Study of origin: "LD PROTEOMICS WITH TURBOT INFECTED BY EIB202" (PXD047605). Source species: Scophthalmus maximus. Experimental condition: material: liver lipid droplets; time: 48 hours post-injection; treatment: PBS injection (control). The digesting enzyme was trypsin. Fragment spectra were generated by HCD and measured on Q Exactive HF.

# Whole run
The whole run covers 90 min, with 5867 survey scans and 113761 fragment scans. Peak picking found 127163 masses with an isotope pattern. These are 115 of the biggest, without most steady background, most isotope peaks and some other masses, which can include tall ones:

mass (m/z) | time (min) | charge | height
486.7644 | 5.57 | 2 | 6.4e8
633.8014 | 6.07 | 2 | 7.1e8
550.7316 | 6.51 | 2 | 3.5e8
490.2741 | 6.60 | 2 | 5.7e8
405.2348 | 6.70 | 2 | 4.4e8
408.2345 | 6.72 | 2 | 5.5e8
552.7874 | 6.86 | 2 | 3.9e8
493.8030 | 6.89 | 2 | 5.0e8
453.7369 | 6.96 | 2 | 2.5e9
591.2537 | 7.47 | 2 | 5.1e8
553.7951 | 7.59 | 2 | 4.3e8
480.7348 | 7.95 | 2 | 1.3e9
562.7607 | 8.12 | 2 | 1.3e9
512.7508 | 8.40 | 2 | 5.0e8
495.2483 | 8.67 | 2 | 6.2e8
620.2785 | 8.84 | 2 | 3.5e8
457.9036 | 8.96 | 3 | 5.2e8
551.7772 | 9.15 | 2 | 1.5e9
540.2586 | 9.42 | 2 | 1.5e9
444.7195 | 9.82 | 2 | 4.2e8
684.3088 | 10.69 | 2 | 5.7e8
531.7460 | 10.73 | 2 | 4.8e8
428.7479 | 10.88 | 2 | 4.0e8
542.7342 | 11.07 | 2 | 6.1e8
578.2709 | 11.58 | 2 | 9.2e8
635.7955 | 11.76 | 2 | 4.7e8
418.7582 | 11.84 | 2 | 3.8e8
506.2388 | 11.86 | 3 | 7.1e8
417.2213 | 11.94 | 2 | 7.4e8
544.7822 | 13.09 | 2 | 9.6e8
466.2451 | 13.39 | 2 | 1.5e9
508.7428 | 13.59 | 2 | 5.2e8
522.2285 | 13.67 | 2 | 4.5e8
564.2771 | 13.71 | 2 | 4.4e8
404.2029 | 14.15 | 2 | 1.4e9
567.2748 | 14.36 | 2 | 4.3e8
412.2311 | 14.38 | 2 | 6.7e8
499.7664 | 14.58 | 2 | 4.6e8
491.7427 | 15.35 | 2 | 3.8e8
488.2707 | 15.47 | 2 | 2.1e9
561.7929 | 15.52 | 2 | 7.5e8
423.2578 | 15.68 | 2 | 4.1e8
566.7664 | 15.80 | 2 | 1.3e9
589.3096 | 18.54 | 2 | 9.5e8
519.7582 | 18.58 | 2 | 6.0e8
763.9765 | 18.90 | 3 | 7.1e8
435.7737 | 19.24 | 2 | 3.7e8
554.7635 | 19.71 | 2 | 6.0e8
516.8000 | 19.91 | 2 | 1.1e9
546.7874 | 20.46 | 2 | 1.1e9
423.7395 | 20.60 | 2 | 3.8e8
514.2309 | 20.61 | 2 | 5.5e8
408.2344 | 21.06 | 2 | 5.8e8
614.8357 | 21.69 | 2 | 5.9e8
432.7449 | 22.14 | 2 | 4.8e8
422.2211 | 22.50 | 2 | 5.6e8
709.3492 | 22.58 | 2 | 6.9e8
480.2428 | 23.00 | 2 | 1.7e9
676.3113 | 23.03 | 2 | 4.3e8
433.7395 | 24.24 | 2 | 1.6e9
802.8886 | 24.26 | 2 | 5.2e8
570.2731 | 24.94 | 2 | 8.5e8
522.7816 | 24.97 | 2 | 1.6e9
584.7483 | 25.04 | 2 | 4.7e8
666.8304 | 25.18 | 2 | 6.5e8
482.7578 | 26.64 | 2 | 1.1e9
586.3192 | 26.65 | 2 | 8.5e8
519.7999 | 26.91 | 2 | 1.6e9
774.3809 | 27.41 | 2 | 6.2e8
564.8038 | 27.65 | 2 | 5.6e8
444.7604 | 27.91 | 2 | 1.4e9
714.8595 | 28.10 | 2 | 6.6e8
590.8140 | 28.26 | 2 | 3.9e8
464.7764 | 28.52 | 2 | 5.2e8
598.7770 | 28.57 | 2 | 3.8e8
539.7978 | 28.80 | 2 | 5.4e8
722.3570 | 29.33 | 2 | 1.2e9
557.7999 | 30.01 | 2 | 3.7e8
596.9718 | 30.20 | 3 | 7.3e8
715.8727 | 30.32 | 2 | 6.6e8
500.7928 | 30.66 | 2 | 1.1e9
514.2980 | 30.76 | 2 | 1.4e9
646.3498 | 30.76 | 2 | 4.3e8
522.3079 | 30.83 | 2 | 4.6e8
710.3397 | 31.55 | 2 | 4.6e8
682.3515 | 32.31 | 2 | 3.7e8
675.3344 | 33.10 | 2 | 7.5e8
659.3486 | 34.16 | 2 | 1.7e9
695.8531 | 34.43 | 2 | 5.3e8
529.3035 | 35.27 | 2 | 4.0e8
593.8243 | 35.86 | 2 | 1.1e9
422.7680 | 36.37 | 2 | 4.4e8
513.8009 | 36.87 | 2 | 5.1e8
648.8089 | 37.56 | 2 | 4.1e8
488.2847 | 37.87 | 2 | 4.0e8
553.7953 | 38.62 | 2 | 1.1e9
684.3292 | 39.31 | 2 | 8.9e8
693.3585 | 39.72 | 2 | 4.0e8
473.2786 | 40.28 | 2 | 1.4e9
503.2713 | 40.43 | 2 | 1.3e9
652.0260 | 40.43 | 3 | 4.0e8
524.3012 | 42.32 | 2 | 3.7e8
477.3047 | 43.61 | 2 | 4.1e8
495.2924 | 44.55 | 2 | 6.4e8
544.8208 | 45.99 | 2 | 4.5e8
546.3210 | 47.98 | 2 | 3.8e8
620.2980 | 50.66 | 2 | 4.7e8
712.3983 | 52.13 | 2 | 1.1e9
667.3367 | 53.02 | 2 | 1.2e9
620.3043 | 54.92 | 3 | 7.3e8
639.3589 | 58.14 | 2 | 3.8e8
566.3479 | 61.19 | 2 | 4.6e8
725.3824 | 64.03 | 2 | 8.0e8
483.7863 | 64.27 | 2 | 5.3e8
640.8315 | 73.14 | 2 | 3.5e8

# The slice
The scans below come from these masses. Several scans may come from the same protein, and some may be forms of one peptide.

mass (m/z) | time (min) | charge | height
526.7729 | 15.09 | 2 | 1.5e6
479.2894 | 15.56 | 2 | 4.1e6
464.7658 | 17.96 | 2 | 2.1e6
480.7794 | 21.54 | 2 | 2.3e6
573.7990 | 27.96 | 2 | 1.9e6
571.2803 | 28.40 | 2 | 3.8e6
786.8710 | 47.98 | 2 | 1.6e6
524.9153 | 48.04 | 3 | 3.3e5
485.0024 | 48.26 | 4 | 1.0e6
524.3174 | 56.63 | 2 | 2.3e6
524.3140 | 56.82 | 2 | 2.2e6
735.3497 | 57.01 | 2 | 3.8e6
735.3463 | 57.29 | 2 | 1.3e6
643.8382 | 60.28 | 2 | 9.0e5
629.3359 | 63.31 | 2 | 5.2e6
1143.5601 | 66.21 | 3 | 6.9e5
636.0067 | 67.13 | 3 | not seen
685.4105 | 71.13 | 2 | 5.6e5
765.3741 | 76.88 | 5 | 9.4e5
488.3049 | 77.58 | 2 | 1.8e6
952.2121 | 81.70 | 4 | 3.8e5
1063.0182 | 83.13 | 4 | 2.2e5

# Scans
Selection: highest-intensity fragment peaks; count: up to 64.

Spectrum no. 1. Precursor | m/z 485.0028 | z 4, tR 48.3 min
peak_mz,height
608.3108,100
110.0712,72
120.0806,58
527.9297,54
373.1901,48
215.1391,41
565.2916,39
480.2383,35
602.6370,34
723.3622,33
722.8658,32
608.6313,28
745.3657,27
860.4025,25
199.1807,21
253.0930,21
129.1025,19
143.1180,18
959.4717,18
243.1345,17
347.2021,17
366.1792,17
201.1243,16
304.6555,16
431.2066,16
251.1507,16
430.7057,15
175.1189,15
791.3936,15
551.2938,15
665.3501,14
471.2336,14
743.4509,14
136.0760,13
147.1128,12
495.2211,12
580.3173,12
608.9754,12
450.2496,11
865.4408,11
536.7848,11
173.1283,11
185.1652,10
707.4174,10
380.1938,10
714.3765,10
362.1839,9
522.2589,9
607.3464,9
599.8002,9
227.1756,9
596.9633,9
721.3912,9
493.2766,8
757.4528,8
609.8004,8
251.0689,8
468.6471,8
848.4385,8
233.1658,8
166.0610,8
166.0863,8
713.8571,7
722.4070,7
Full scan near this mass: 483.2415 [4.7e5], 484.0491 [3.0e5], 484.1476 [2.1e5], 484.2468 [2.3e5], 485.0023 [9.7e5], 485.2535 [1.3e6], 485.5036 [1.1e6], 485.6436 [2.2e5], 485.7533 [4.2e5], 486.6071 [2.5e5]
Ranking:
  LELHDISGIVDHGTAFGR: secure
From: Glyoxalase domain-containing protein 4 (glod4, A0A8D3A2Z1)
Peaks accounted for:
mz,ion
110.0712,imm(H)
120.0806,imm(F)
173.1283,int(IS-CO)
175.1189,y1
201.1243,int(IS)
215.1391,a2
243.1345,b2
251.1507,int(LH)
253.0930,int(HD)
304.6555,b5 2+
362.1839,y3-NH3
366.1792,int(LHD)
373.1901,y7 2+
380.1938,int(ELH)
430.7057,y8 2+
431.2066,y8 2+ 13C
450.2496,y4
471.2336,y9-H2O 2+
480.2383,y9 2+
493.2766,b4
495.2211,int(ELHD)
527.9297,y15 3+
536.7848,y10 2+
551.2938,y5
565.2916,y11 2+
599.8002,y12-H2O 2+
608.3108,b5
608.6313,y17 3+
665.3501,b12 2+
713.8571,y14-H2O 2+
721.3912,b6
722.8658,y14 2+
723.3622,y14 2+ 13C
745.3657,y7
791.3936,y15 2+
860.4025,y8
865.4408,b8
959.4717,y9

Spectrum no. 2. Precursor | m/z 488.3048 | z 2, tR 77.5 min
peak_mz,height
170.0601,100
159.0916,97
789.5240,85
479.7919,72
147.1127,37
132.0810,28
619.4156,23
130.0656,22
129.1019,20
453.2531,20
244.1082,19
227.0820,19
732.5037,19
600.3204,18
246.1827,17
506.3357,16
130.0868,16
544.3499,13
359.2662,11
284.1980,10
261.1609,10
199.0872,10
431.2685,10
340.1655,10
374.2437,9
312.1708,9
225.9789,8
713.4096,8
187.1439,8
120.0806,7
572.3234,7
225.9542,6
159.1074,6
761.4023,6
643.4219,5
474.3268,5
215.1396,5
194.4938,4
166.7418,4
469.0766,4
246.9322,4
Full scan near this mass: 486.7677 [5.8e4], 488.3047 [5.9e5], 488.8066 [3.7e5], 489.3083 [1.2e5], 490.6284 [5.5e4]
Ranking:
  WGLLFLVK: secure
From: Putative ATP-binding cassette sub-family A member 3 (SMAX5B_020948, A0A2U9CTE0)
Peaks accounted for:
mz,ion
120.0806,imm(F)
129.1019,y1-H2O
130.0868,y1-NH3
147.1127,y1
159.0916,imm(W)
244.1082,b2
246.1827,y2
261.1609,int(LF)
284.1980,int(GLL)
359.2662,y3
374.2437,int(LLF)
431.2685,int(GLLF)
479.7919,prec-NH3 2+
506.3357,y4
619.4156,y5
732.5037,y6
789.5240,y7

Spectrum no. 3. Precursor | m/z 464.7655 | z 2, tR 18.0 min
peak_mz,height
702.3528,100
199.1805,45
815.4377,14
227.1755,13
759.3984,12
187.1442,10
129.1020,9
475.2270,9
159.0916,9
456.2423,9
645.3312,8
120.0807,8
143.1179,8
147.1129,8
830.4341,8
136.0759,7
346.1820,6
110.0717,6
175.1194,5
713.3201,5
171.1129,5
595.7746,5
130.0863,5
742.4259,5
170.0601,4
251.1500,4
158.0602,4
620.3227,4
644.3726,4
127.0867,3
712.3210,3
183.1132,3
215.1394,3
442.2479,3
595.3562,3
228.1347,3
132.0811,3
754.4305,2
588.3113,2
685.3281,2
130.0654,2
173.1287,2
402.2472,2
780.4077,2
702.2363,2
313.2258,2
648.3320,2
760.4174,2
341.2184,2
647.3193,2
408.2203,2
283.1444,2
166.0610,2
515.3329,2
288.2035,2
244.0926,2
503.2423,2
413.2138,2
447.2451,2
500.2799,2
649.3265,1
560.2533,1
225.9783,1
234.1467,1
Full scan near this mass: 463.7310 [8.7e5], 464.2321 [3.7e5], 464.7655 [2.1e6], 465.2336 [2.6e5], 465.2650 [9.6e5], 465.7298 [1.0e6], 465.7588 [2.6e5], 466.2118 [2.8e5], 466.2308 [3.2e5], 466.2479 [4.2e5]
Ranking:
  LLGGIEGNR: secure
From: Tensin-2 (F2P81_011967, A0A6A4SVD9)
Peaks accounted for:
mz,ion
175.1194,y1
199.1805,a2
227.1755,b2
228.1347,int(LGG)
313.2258,a4
341.2184,b4
346.1820,y3
408.2203,y8 2+
475.2270,y4
588.3113,y5
645.3312,y6
685.3281,y7-NH3
702.3528,y7
815.4377,y8
Apparently also in the isolation window: VADELLNR (2+, m/z 465.26): b2 171.1129, y3 402.2472, y4 515.3329, y5 644.3726, y6 759.3984, y7 830.4341

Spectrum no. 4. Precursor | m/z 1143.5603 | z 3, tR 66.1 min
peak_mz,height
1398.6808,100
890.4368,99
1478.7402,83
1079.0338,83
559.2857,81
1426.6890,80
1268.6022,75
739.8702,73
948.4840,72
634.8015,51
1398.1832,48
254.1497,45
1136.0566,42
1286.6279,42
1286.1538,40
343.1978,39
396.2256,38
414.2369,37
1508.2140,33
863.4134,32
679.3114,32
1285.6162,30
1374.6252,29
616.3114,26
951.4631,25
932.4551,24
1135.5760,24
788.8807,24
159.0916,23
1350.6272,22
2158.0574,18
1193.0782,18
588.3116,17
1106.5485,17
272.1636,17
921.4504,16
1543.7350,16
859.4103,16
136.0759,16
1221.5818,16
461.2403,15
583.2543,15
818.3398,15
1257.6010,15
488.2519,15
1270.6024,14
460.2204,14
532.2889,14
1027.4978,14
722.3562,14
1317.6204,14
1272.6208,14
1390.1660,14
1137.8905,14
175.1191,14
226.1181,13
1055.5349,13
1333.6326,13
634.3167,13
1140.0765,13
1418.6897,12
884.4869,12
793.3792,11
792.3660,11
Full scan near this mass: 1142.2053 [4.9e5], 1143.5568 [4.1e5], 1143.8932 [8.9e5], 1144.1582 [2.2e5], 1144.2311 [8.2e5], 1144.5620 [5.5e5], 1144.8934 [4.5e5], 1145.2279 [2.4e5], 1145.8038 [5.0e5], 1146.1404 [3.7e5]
Ranking:
  ATVAAYGPQGQDLPAFTFDPLPSGHPAYPEASR: secure
From: Tensin-2 (F2P81_011967, A0A6A4SVD9)
Peaks accounted for:
mz,ion
136.0759,imm(Y)
175.1191,y1
226.1181,int(PQ)
254.1497,b3-H2O
272.1636,b3
343.1978,b4
396.2256,b5-H2O
414.2369,b5
559.2857,y5
616.3114,b7-H2O
634.3167,b7
634.8015,y12 2+
679.3114,int(PAFTFD)
722.3562,y6
739.8702,y14 2+
788.8807,y15-NH3 2+
793.3792,y7
890.4368,y8
921.4504,y17 2+
1027.4978,y9
1079.0338,y20 2+
1135.5760,y21 2+
1137.8905,prec-NH3 3+
1193.0782,y22 2+
1268.6022,y12
1272.6208,b13
1285.6162,y24 2+
1398.1832,y26 2+
1398.6808,y26 2+ 13C
1426.6890,y27 2+
1478.7402,y14
1508.2140,y28 2+
1543.7350,y29 2+

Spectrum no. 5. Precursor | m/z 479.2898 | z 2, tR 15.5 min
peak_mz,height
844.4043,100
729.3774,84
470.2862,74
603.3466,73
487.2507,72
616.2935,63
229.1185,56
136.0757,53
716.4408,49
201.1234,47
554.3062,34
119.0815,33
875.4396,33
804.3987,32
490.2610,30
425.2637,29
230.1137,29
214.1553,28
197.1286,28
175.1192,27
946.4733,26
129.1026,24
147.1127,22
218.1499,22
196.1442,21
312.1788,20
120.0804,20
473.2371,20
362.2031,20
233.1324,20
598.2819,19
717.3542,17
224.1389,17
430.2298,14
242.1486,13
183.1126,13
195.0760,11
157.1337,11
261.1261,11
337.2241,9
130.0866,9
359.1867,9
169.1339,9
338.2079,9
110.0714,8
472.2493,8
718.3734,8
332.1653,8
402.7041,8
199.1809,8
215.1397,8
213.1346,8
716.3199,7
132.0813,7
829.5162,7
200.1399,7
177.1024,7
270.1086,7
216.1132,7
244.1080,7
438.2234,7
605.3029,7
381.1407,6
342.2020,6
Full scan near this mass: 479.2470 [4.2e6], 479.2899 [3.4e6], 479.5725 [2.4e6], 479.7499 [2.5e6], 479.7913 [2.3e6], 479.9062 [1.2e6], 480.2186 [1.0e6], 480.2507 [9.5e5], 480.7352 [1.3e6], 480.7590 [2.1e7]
Ranking:
  QLILQNTK: secure
From: Putative ATP-binding cassette sub-family A member 3 (SMAX5B_020948, A0A2U9CTE0)
Peaks accounted for:
mz,ion
129.1026,y1-H2O
130.0866,y1-NH3
147.1127,y1
214.1553,a2
224.1389,b2-H2O
242.1486,b2
337.2241,b3-H2O
338.2079,b3-NH3
362.2031,y3
470.2862,prec-H2O 2+
472.2493,y4-H2O
473.2371,y4-NH3
490.2610,y4
603.3466,y5
829.5162,y7
Apparently also in the isolation window: TQM[Oxidation]LAASYELHR (3+, m/z 479.24): y1 175.1192, b2 230.1137, y2 312.1788, y3 425.2637, y4 554.3062, y6 804.3987, y7 875.4396, y8 946.4733

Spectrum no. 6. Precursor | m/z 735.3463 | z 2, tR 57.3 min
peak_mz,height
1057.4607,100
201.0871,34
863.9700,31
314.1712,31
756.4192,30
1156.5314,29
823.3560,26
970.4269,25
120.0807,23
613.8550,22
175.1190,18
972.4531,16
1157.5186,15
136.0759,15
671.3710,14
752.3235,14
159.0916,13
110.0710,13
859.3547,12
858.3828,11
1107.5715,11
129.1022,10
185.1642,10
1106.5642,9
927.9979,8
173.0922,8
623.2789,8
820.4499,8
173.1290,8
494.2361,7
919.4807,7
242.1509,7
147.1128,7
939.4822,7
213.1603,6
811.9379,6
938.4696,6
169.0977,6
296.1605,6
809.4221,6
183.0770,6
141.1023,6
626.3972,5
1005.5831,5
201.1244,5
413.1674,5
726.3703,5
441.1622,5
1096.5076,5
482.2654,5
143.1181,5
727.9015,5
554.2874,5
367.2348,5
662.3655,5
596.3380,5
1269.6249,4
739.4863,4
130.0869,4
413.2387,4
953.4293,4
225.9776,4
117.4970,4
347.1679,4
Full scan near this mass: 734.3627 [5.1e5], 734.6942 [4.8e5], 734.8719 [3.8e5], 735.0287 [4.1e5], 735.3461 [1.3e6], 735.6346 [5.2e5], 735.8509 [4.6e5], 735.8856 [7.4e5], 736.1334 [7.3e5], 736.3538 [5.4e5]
Ranking:
  EALVSFAEEFGDR: secure
From: Putative ATP-binding cassette sub-family A member 3 (SMAX5B_020948, A0A2U9CTE0)
Peaks accounted for:
mz,ion
120.0807,imm(F)
173.0922,a2
175.1190,y1
183.0770,b2-H2O
185.1642,int(LV-CO)
201.0871,b2
213.1603,int(LV)
296.1605,b3-H2O
314.1712,b3
347.1679,y3
413.2387,b4
482.2654,b5-H2O
494.2361,y4
623.2789,y5
752.3235,y6
823.3560,y7
970.4269,y8
1057.4607,y9
1156.5314,y10

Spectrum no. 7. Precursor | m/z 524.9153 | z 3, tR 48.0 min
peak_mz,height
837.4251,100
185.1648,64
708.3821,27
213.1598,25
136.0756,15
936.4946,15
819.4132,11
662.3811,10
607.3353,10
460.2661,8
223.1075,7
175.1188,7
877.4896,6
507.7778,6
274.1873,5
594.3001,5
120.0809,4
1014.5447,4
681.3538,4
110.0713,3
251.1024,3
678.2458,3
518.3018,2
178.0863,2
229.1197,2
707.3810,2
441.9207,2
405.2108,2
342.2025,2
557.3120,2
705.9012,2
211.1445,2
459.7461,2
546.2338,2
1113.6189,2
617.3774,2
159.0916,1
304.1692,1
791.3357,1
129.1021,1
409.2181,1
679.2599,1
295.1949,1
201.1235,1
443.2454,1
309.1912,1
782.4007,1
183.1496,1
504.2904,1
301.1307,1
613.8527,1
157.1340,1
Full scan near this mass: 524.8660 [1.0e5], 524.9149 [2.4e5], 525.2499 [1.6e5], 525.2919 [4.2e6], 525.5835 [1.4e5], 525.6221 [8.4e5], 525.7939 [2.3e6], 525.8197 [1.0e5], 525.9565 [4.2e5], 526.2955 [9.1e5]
Ranking:
  HYDFDLTYITER: probable
From: Tensin-2 (F2P81_011967, A0A6A4SVD9)
Peaks accounted for:
mz,ion
110.0713,imm(H)
120.0809,imm(F)
136.0756,imm(Y)
175.1188,y1
301.1307,b2
405.2108,y3
518.3018,y4
678.2458,b5
681.3538,y5
782.4007,y6
791.3357,b6
877.4896,y7-H2O
Apparently also in the isolation window: LVETFWVR (2+, m/z 525.29): b2 213.1598, y2 274.1873, b3 342.2025, y3 460.2661, y4 607.3353, y5 708.3821, y6 837.4251, y7 936.4946

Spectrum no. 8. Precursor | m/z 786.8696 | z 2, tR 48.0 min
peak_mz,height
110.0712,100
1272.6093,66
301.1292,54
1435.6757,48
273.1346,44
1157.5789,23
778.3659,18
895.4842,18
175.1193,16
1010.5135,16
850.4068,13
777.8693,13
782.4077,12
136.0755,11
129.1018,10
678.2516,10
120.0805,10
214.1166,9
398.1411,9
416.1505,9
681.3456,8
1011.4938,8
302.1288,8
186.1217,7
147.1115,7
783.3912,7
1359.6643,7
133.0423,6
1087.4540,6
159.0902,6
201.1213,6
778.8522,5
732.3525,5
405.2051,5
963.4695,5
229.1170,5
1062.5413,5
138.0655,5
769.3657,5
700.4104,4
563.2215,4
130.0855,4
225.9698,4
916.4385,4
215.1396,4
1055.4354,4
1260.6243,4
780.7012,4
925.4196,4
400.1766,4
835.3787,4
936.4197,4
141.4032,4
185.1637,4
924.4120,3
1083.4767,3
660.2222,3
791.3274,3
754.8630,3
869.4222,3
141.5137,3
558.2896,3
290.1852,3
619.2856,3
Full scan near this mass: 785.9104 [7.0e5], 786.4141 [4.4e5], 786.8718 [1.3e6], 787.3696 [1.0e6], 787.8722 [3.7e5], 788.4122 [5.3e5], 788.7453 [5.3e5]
The same neutral mass as scan 7, at another charge and at about the same time. Shared peaks include scan 7's b2, b5, b6, y1, y3, y5 and y6.
Ranking:
  HYDFDLTYITER: secure
From: Tensin-2 (F2P81_011967, A0A6A4SVD9)
Peaks accounted for:
mz,ion
110.0712,imm(H)
120.0805,imm(F)
136.0755,imm(Y)
175.1193,y1
201.1213,int(DL-CO)
215.1396,int(LT)
229.1170,int(DL)
273.1346,a2
301.1292,b2
398.1411,b3-H2O
405.2051,y3
416.1505,b3
563.2215,b4
678.2516,b5
681.3456,y5
777.8693,prec-H2O 2+
778.3659,prec-NH3 2+
782.4077,y6
791.3274,b6
895.4842,y7
1010.5135,y8
1055.4354,b8
1157.5789,y9
1272.6093,y10
1435.6757,y11

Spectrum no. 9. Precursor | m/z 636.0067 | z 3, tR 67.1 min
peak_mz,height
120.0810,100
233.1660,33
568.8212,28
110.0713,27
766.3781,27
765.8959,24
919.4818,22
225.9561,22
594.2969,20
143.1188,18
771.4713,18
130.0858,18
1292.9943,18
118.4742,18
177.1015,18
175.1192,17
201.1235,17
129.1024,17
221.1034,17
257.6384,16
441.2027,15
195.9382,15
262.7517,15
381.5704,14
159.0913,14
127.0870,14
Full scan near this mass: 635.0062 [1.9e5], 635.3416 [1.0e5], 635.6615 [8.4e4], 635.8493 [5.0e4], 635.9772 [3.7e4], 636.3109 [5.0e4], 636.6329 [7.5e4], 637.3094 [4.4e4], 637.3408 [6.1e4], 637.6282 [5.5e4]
Ranking: unknown

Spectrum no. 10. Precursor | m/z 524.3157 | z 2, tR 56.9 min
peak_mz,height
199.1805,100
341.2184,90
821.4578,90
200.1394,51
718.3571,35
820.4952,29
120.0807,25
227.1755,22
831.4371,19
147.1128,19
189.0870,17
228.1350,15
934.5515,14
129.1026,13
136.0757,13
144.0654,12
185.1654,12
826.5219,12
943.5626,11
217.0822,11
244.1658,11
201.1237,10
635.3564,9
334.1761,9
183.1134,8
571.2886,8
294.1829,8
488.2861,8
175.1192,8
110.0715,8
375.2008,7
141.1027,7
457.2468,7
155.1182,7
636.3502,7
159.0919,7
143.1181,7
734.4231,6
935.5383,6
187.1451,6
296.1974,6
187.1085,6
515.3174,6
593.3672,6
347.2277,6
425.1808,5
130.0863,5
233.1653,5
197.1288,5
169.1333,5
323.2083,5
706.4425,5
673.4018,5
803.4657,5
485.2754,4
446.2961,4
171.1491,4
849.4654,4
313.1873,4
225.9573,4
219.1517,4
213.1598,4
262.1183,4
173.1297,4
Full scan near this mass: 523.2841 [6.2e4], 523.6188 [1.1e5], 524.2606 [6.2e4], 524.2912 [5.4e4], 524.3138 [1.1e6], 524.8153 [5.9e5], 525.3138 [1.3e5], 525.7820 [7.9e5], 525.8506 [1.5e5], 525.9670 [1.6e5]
Ranking:
  IISVFFPPK: secure
From: Tensin-2 (F2P81_011967, A0A6A4SVD9)
Peaks accounted for:
mz,ion
120.0807,imm(F)
129.1026,y1-H2O
130.0863,y1-NH3
147.1128,y1
173.1297,int(IS-CO)
183.1134,int(IS-H2O)
187.1085,int(SV)
199.1805,a2
201.1237,int(IS)
227.1755,b2
244.1658,y2
296.1974,b3-H2O
323.2083,y3-H2O
334.1761,int(SVF)
341.2184,y3
488.2861,y4
635.3564,y5
734.4231,y6
821.4578,y7

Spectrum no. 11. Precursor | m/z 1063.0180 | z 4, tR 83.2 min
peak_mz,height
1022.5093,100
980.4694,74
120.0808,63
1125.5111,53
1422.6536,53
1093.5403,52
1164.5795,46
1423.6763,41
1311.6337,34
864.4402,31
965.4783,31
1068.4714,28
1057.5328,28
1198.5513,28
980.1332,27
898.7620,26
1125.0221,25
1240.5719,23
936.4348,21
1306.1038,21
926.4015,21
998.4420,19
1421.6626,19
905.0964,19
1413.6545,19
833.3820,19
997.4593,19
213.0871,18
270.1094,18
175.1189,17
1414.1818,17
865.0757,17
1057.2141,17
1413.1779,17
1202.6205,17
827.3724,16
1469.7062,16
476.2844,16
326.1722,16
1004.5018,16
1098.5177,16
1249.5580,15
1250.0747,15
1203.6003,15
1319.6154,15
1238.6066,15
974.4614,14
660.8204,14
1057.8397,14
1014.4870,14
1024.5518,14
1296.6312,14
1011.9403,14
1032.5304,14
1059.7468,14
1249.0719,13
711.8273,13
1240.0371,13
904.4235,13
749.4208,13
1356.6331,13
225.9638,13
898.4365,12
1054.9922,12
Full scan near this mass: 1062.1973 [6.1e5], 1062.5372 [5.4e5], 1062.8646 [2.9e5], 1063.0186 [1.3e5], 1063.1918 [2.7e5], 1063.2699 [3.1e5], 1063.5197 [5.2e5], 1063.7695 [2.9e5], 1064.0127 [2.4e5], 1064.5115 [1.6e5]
Ranking:
  [Gln->pyro-Glu]-QKEEDSHVVDTHYNENNLLFTITNLFAAGTDTTASTLR: probable
From: Putative ATP-binding cassette sub-family A member 3 (SMAX5B_020948, A0A2U9CTE0)
Peaks accounted for:
mz,ion
120.0808,imm(F)
175.1189,y1
476.2844,y4
749.4208,y7
864.4402,y8
904.4235,b23 3+
965.4783,y9
980.1332,b25 3+
980.4694,b25 3+ 13C
1004.5018,y10-H2O
1011.9403,b17 2+
1022.5093,y10
1068.4714,b18 2+
1093.5403,y11
1125.0221,b19 2+
1164.5795,y12
1198.5513,b20 2+
1240.0371,b21-H2O 2+
1240.5719,b21-NH3 2+
1249.0719,b21 2+
1311.6337,y13
1413.1779,b24 2+
1469.7062,b25 2+

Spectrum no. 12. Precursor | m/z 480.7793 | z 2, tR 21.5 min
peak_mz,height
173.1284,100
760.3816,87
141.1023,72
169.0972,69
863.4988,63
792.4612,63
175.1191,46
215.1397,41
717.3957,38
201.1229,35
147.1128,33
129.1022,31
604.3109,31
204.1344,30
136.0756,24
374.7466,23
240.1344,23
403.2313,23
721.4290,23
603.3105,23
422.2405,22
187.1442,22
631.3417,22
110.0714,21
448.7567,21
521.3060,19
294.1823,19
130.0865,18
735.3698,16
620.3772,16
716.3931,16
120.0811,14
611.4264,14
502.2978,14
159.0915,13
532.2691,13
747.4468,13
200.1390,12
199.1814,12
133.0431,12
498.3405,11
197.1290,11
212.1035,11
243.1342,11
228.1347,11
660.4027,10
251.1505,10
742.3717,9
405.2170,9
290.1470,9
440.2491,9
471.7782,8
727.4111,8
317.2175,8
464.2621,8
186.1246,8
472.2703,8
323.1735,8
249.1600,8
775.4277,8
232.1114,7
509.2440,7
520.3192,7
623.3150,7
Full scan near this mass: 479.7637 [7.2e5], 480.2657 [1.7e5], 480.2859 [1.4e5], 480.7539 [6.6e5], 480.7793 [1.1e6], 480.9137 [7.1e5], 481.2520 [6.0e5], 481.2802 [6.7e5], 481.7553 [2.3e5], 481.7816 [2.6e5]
Ranking:
  PAATVVQFK: secure
From: Tensin-2 (F2P81_011967, A0A6A4SVD9)
Peaks accounted for:
mz,ion
120.0811,imm(F)
129.1022,y1-H2O
130.0865,y1-NH3
141.1023,a2
147.1128,y1
169.0972,b2
240.1344,b3
294.1823,y2
323.1735,b4-H2O
405.2170,y3-NH3
422.2405,y3
440.2491,b5
471.7782,prec-H2O 2+
472.2703,prec-NH3 2+
521.3060,y4
620.3772,y5
721.4290,y6
775.4277,y7-NH3
792.4612,y7
863.4988,y8

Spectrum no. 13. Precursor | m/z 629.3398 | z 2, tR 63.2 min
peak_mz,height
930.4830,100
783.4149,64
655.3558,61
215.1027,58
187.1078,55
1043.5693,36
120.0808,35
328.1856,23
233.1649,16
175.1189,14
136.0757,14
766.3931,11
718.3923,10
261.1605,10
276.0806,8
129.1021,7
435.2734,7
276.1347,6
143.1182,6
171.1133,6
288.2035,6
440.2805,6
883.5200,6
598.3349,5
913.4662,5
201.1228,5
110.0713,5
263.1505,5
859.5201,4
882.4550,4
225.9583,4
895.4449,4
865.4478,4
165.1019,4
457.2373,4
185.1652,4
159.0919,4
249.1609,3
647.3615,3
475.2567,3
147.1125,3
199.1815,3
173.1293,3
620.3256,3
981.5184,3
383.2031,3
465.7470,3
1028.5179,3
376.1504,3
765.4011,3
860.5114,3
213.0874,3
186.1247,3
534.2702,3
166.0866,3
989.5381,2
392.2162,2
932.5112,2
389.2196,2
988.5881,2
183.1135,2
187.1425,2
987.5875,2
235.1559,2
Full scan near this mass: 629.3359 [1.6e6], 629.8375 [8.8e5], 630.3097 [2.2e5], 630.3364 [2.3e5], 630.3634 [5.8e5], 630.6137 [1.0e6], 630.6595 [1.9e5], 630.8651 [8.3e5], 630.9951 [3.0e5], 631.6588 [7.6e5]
Ranking:
  DVIFQGYFIR: probable
From: Putative ATP-binding cassette sub-family A member 3 (SMAX5B_020948, A0A2U9CTE0)
Peaks accounted for:
mz,ion
120.0808,imm(F)
136.0757,imm(Y)
175.1189,y1
187.1078,a2
215.1027,b2
233.1649,int(IF-CO)
261.1605,int(IF)
276.1347,int(FQ)
288.2035,y2
328.1856,b3
389.2196,int(IFQ)
435.2734,y3
465.7470,y7 2+
475.2567,b4
598.3349,y4
620.3256,prec-H2O 2+
655.3558,y5
766.3931,y6-NH3
783.4149,y6
930.4830,y7
1043.5693,y8

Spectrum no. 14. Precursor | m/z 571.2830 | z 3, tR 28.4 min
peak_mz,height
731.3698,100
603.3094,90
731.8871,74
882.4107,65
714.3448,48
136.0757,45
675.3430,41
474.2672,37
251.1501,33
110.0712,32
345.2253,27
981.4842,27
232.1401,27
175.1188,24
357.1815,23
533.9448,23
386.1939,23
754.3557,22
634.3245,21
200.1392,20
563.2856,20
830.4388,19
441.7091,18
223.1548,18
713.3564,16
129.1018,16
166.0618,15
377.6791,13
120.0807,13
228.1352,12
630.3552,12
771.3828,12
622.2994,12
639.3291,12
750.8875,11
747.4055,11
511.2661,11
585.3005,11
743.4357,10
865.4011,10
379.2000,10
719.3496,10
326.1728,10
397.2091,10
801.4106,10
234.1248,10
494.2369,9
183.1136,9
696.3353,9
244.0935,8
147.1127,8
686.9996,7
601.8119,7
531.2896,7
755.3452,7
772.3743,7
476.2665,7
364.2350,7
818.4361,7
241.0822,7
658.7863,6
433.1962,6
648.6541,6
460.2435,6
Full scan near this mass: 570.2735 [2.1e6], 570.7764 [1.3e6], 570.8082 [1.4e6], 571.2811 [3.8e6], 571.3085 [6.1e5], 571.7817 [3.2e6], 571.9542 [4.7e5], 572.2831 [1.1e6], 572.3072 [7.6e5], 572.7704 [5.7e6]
Ranking:
  YPHIQDQVQEELGR: secure
From: Putative ATP-binding cassette sub-family A member 3 (SMAX5B_020948, A0A2U9CTE0)
Peaks accounted for:
mz,ion
110.0712,imm(H)
136.0757,imm(Y)
175.1188,y1
200.1392,int(QV-CO)
223.1548,int(HI-CO)
228.1352,int(QV)
232.1401,y2
244.0935,int(QD)
251.1501,int(HI)
345.2253,y3
357.1815,y6-H2O 2+
377.6791,b6 2+
433.1962,b7-NH3 2+
441.7091,b7 2+
474.2672,y4
494.2369,int(HIQD)
511.2661,b4
585.3005,y5-H2O
603.3094,y5
622.2994,b5-NH3
639.3291,b5
713.3564,y6-H2O
714.3448,y6-NH3
719.3496,int(PHIQDQ)
731.3698,y6
754.3557,b6
830.4388,y7
882.4107,b7
981.4842,b8

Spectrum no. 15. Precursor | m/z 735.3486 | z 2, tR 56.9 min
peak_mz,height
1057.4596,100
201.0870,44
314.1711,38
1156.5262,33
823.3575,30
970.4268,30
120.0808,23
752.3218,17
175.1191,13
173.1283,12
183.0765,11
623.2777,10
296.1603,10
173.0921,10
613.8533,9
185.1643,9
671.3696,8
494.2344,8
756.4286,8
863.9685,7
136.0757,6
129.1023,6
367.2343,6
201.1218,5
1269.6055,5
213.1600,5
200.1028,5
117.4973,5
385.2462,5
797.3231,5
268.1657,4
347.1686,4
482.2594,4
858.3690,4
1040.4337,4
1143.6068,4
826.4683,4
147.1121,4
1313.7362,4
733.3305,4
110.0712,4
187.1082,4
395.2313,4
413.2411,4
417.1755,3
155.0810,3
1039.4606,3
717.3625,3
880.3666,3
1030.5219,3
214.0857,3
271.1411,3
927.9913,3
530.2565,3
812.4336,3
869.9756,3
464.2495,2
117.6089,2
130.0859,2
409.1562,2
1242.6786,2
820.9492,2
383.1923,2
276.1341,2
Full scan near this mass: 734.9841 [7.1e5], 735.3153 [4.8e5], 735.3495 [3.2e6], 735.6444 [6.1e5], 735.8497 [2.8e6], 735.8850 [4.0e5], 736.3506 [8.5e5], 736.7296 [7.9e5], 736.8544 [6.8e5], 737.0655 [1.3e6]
The same precursor as scan 6 and at about the same time. Recurring here: that scan's y3, y4, y5, y6, y7, y8, y9 and y10.
Ranking:
  EALVSFAEEFGDR: secure
From: Putative ATP-binding cassette sub-family A member 3 (SMAX5B_020948, A0A2U9CTE0)
Peaks accounted for:
mz,ion
120.0808,imm(F)
173.0921,a2
175.1191,y1
183.0765,b2-H2O
185.1643,int(LV-CO)
187.1082,int(VS)
201.0870,b2
213.1600,int(LV)
296.1603,b3-H2O
314.1711,b3
347.1686,y3
385.2462,a4
395.2313,b4-H2O
413.2411,b4
482.2594,b5-H2O
494.2344,y4
623.2777,y5
752.3218,y6
823.3575,y7
970.4268,y8
1040.4337,y9-NH3
1057.4596,y9
1156.5262,y10
1269.6055,y11

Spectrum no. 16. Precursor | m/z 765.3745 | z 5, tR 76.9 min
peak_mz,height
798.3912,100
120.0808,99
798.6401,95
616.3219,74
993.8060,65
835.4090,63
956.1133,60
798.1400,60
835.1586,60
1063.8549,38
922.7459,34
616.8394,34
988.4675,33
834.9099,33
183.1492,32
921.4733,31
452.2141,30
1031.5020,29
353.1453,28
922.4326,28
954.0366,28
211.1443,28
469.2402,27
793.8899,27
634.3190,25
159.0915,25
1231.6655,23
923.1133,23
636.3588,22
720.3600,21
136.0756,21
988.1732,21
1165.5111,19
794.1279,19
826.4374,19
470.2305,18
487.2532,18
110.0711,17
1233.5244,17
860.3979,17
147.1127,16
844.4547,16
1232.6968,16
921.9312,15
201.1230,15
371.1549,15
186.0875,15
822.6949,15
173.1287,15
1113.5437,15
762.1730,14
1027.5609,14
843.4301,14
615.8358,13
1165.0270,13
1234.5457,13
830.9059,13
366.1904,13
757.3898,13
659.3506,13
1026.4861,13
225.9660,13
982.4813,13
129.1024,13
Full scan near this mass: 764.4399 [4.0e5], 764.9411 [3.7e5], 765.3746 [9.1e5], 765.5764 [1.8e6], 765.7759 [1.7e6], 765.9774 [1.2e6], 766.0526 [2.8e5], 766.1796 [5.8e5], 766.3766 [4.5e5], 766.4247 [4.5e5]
Ranking:
  QGTTVFPLLTSVLHDENEWESPHTFNPSHFLDK: probable
From: Putative ATP-binding cassette sub-family A member 3 (SMAX5B_020948, A0A2U9CTE0)
Peaks accounted for:
mz,ion
110.0711,imm(H)
120.0808,imm(F)
129.1024,y1-H2O
147.1127,y1
159.0915,imm(W)
186.0875,b2
371.1549,b4-NH3
469.2402,b5-H2O
470.2305,b5-NH3
487.2532,b5
634.3190,b6
659.3506,y5
720.3600,y12 2+
822.6949,y20 3+
826.4374,b8-H2O
843.4301,y7
844.4547,b8
860.3979,y21 3+
922.4326,y23 3+
956.1133,b25 3+
982.4813,b18-H2O 2+
993.8060,y25 3+
1026.4861,b27 3+
1031.5020,y26 3+
1063.8549,y27 3+
1165.0270,y19 2+
1233.5244,y20 2+

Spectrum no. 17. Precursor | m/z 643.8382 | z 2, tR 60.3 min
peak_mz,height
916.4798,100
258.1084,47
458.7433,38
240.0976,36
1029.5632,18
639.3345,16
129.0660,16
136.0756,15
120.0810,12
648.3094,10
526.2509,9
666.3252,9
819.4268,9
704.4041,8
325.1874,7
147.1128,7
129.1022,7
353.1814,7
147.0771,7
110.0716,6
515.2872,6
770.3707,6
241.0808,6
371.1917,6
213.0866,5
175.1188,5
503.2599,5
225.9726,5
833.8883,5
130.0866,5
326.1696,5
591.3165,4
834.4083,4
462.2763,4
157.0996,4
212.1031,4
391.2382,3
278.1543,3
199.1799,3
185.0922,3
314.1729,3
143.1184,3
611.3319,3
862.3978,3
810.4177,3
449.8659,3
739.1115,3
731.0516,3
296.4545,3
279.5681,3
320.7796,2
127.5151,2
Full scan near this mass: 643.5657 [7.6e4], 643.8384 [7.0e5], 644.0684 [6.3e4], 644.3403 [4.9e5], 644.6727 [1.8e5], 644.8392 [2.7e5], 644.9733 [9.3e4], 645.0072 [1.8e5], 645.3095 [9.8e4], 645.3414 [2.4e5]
Ranking:
  EQLPDIEALMK: secure
From: Glyoxalase domain-containing protein 4 (glod4, A0A8D3A2Z1)
Peaks accounted for:
mz,ion
129.1022,y1-H2O
130.0866,y1-NH3
147.1128,y1
185.0922,int(PD-CO)
213.0866,int(PD)
240.0976,b2-H2O
241.0808,b2-NH3
258.1084,b2
278.1543,y2
326.1696,int(LPD)
353.1814,b3-H2O
371.1917,b3
391.2382,y3
458.7433,y8 2+
462.2763,y4
515.2872,y9 2+
526.2509,int(PDIEA)
591.3165,y5
639.3345,int(PDIEAL)
704.4041,y6
819.4268,y7
916.4798,y8
1029.5632,y9
Apparently also in the isolation window: LAEM[Oxidation]LHVPVFLYGEAAR (3+, m/z 644.67): y1 175.1188, b3 314.1729, y5 503.2599, y6 666.3252, b7 810.4177

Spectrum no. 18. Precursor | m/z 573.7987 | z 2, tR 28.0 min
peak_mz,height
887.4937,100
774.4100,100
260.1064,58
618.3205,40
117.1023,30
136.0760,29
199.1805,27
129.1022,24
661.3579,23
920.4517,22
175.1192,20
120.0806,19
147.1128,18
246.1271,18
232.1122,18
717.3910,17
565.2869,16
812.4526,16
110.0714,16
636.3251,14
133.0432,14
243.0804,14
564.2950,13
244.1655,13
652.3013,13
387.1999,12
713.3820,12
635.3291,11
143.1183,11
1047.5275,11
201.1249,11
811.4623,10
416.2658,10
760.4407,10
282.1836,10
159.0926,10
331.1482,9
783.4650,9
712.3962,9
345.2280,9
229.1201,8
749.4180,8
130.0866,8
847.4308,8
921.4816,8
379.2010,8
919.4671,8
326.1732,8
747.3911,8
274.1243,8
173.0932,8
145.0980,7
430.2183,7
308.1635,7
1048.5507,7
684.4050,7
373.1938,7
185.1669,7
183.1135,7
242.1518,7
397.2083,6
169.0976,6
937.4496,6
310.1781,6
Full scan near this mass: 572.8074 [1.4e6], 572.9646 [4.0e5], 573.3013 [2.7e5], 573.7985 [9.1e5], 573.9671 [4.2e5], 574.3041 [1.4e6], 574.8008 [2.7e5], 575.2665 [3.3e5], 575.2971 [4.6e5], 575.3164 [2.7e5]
Ranking:
  VC[Carbamidomethyl]LGVSDLQR: secure
From: Glyoxalase domain-containing protein 4 (glod4, A0A8D3A2Z1)
Peaks accounted for:
mz,ion
133.0432,imm(C(cam))
175.1192,y1
201.1249,int(DL-CO)
229.1201,int(DL)
232.1122,a2
242.1518,int(LQ)
246.1271,int(C[Carbamidomethyl]L-CO)
260.1064,b2
274.1243,int(C[Carbamidomethyl]L)
373.1938,b3
379.2010,y7-NH3 2+
416.2658,y3
430.2183,b4
565.2869,prec-NH3 2+
618.3205,y5
717.3910,y6
774.4100,y7
887.4937,y8
1047.5275,y9

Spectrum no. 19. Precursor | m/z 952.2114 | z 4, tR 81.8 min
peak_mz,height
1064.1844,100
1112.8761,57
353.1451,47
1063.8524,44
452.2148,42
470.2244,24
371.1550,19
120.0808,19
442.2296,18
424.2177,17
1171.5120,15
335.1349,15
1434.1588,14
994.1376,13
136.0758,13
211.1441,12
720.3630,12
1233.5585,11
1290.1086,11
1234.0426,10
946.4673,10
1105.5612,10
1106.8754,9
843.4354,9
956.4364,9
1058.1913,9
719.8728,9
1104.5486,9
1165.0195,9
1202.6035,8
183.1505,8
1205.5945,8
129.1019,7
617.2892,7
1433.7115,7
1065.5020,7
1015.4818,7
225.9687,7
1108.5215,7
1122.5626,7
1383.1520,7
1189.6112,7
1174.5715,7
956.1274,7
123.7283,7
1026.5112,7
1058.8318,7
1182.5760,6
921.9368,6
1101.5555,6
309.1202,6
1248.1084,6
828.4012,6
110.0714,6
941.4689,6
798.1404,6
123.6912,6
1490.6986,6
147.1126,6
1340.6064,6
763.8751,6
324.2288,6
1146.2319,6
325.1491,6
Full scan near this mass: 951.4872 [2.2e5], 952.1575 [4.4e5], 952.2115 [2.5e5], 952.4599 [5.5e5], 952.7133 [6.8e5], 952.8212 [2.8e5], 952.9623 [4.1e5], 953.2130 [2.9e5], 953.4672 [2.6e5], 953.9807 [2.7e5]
Against scan 16, this peptide measures about 17.02 Da lighter. Shared peaks include scan 16's y1, y7, y12 2+, y19 2+ and y27 3+. Shifted by that mass: that scan's b5 to 470.2244, b6 to 617.2892.
Ranking:
  [Gln->pyro-Glu]-QGTTVFPLLTSVLHDENEWESPHTFNPSHFLDK: probable
From: Putative ATP-binding cassette sub-family A member 3 (SMAX5B_020948, A0A2U9CTE0)
Peaks accounted for:
mz,ion
110.0714,imm(H)
120.0808,imm(F)
129.1019,y1-H2O
147.1126,y1
183.1505,int(PL-CO)
211.1441,int(PL)
324.2288,int(PLL)
353.1451,b4-H2O
371.1550,b4
442.2296,a5
452.2148,b5-H2O
470.2244,b5
617.2892,b6
720.3630,y12 2+
763.8751,y13 2+
828.4012,y14 2+
843.4354,y7
1063.8524,y27 3+
1064.1844,y27 3+ 13C
1104.5486,y9
1105.5612,y9 13C
1112.8761,y28 3+
1165.0195,y19 2+
1205.5945,y10
1233.5585,y20 2+
1290.1086,y21 2+
1383.1520,y23 2+

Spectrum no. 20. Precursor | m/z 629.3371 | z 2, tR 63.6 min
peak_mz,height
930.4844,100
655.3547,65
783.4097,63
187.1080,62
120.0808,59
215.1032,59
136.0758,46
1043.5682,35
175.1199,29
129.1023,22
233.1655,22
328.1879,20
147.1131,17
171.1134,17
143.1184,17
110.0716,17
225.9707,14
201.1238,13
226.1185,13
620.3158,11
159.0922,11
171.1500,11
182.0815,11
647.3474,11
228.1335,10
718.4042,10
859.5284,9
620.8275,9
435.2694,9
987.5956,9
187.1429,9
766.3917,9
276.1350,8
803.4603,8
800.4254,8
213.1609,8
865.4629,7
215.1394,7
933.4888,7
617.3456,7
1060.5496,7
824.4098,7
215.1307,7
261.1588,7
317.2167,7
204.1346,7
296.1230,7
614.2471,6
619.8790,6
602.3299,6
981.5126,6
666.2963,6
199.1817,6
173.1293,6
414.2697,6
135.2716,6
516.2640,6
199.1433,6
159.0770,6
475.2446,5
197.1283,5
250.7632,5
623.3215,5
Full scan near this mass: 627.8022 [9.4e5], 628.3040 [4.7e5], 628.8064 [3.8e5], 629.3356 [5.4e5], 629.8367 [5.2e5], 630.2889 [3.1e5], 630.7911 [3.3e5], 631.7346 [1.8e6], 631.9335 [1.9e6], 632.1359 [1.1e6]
Same precursor as scan 13 and at about the same time. The peaks in common include scan 13's b2, b3, y1, y3, y5, y6, y7 and y8.
Ranking:
  DVIFQGYFIR: secure
From: Putative ATP-binding cassette sub-family A member 3 (SMAX5B_020948, A0A2U9CTE0)
Peaks accounted for:
mz,ion
120.0808,imm(F)
136.0758,imm(Y)
175.1199,y1
187.1080,a2
213.1609,int(VI)
215.1032,b2
233.1655,int(IF-CO)
261.1588,int(IF)
276.1350,int(FQ)
328.1879,b3
435.2694,y3
620.8275,prec-NH3 2+
655.3547,y5
766.3917,y6-NH3
783.4097,y6
930.4844,y7
1043.5682,y8

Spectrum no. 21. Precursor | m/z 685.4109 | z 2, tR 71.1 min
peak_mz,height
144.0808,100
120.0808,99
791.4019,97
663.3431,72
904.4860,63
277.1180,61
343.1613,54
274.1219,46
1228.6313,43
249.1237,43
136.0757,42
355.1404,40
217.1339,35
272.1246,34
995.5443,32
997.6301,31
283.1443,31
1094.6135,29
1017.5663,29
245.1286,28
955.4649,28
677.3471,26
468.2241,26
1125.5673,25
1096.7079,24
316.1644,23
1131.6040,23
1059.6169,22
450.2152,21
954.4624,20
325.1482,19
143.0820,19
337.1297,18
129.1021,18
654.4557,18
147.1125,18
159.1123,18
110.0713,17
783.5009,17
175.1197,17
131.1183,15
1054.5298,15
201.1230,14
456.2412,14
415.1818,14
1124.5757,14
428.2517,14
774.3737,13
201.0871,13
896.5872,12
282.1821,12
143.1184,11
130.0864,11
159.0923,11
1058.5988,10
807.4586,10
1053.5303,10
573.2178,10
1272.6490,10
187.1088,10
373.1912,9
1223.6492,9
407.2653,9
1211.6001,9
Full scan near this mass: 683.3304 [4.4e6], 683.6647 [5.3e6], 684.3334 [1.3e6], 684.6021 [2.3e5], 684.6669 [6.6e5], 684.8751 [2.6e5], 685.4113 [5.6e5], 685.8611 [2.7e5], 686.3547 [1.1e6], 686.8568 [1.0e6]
Ranking:
  LC[Carbamidomethyl]VTIEPALLLK: probable
From: Tensin-2 (F2P81_011967, A0A6A4SVD9)
Peaks accounted for:
mz,ion
129.1021,y1-H2O
130.0864,y1-NH3
147.1125,y1
274.1219,b2
373.1912,b3
654.4557,y6
783.5009,y7
896.5872,y8
997.6301,y9
1096.7079,y10

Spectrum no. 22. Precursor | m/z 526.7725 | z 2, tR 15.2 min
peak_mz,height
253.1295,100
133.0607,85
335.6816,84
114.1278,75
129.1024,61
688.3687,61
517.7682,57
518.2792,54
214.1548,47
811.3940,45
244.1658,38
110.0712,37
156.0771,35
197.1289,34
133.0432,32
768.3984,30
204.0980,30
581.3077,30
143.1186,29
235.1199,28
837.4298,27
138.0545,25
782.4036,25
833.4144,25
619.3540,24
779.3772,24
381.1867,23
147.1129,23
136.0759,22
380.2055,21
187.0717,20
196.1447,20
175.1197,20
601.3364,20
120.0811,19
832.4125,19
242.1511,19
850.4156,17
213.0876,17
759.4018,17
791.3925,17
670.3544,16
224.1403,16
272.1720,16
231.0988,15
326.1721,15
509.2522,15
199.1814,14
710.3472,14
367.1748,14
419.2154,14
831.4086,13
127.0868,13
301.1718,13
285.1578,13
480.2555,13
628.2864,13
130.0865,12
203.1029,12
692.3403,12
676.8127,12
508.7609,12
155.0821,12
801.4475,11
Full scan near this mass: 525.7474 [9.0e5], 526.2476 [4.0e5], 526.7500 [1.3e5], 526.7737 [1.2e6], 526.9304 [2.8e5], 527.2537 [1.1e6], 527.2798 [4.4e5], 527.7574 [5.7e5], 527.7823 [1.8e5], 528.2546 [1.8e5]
Ranking:
  QLTETLNPH: secure
From: Putative ATP-binding cassette sub-family A member 3 (SMAX5B_020948, A0A2U9CTE0)
Peaks accounted for:
mz,ion
110.0712,imm(H)
156.0771,y1
214.1548,a2
224.1403,b2-H2O
235.1199,y2-H2O
242.1511,b2
253.1295,y2
326.1721,b3-NH3
367.1748,y3
480.2555,y4
517.7682,prec-H2O 2+
581.3077,y5
692.3403,y6-H2O
710.3472,y6
782.4036,b7-H2O
811.3940,y7

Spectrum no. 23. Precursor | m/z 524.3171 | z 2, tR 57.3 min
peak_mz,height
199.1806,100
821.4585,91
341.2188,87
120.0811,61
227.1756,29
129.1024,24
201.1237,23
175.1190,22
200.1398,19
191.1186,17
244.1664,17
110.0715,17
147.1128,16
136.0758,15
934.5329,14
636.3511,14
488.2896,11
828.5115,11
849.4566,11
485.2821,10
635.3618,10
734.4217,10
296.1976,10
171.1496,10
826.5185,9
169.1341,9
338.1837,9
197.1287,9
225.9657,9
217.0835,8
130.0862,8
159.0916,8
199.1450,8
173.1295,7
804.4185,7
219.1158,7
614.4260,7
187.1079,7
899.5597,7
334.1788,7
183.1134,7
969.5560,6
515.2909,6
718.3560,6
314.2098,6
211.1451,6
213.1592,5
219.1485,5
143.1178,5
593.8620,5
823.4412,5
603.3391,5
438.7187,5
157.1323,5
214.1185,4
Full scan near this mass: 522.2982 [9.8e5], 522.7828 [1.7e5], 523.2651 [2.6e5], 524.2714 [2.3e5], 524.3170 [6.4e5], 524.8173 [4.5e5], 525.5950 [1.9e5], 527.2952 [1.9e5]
Same precursor as scan 10 and at about the same time. The peaks in common include that scan's b2, y1, y2, y3, y4, y5, y6 and y7.
Ranking:
  IISVFFPPK: secure
From: Tensin-2 (F2P81_011967, A0A6A4SVD9)
Peaks accounted for:
mz,ion
120.0811,imm(F)
129.1024,y1-H2O
130.0862,y1-NH3
147.1128,y1
173.1295,int(IS-CO)
183.1134,int(IS-H2O)
187.1079,int(SV)
199.1806,a2
201.1237,int(IS)
227.1756,b2
244.1664,y2
296.1976,b3-H2O
314.2098,b3
334.1788,int(SVF)
341.2188,y3
488.2896,y4
635.3618,y5
734.4217,y6
804.4185,y7-NH3
821.4585,y7
934.5329,y8

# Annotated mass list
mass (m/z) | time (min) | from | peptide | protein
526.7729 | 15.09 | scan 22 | QLTETLNPH | Putative ATP-binding cassette sub-family A member 3 (A0A2U9CTE0)
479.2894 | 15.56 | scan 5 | QLILQNTK | Putative ATP-binding cassette sub-family A member 3 (A0A2U9CTE0)
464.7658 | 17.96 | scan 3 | LLGGIEGNR | Tensin-2 (A0A6A4SVD9)
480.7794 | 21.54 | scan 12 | PAATVVQFK | Tensin-2 (A0A6A4SVD9)
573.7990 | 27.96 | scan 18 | VC[Carbamidomethyl]LGVSDLQR | glod4
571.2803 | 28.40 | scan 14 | YPHIQDQVQEELGR | Putative ATP-binding cassette sub-family A member 3 (A0A2U9CTE0)
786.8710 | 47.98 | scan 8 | HYDFDLTYITER | Tensin-2 (A0A6A4SVD9)
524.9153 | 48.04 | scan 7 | HYDFDLTYITER | Tensin-2 (A0A6A4SVD9)
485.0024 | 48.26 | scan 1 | LELHDISGIVDHGTAFGR | glod4
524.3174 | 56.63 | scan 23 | IISVFFPPK | Tensin-2 (A0A6A4SVD9)
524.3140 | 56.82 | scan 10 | IISVFFPPK | Tensin-2 (A0A6A4SVD9)
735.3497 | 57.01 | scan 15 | EALVSFAEEFGDR | Putative ATP-binding cassette sub-family A member 3 (A0A2U9CTE0)
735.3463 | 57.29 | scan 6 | EALVSFAEEFGDR | Putative ATP-binding cassette sub-family A member 3 (A0A2U9CTE0)
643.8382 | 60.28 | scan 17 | EQLPDIEALMK | glod4
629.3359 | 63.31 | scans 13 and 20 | DVIFQGYFIR | Putative ATP-binding cassette sub-family A member 3 (A0A2U9CTE0)
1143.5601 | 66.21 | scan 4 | ATVAAYGPQGQDLPAFTFDPLPSGHPAYPEASR | Tensin-2 (A0A6A4SVD9)
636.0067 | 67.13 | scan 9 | unassigned | -
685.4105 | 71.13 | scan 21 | LC[Carbamidomethyl]VTIEPALLLK | Tensin-2 (A0A6A4SVD9)
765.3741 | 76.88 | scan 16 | QGTTVFPLLTSVLHDENEWESPHTFNPSHFLDK | Putative ATP-binding cassette sub-family A member 3 (A0A2U9CTE0)
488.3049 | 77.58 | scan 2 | WGLLFLVK | Putative ATP-binding cassette sub-family A member 3 (A0A2U9CTE0)
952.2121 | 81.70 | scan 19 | [Gln->pyro-Glu]-QGTTVFPLLTSVLHDENEWESPHTFNPSHFLDK | Putative ATP-binding cassette sub-family A member 3 (A0A2U9CTE0)
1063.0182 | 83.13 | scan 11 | [Gln->pyro-Glu]-QKEEDSHVVDTHYNENNLLFTITNLFAAGTDTTASTLR | Putative ATP-binding cassette sub-family A member 3 (A0A2U9CTE0)

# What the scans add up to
- Scans 1, 17 and 18: 3 peptides of Glyoxalase domain-containing protein 4 (glod4, A0A8D3A2Z1). These scans cover residues 141-150, 184-201 and 209-219 of its 298 residues.
- Scans 2, 5, 6, 11, 13, 14, 15, 16, 19, 20 and 22: 8 peptides of Putative ATP-binding cassette sub-family A member 3 (SMAX5B_020948, A0A2U9CTE0). These scans cover residues 1774-1786, 1919-1926, 1938-1946, 1960-2019 and 2062-2104 of its 2181 residues.
- Scans 3, 4, 7, 8, 10, 12, 21 and 23: 6 peptides of Tensin-2 (F2P81_011967, A0A6A4SVD9). These scans cover residues 289-309, 513-524, 720-728, 1025-1057 and 1730-1738 of its 1830 residues.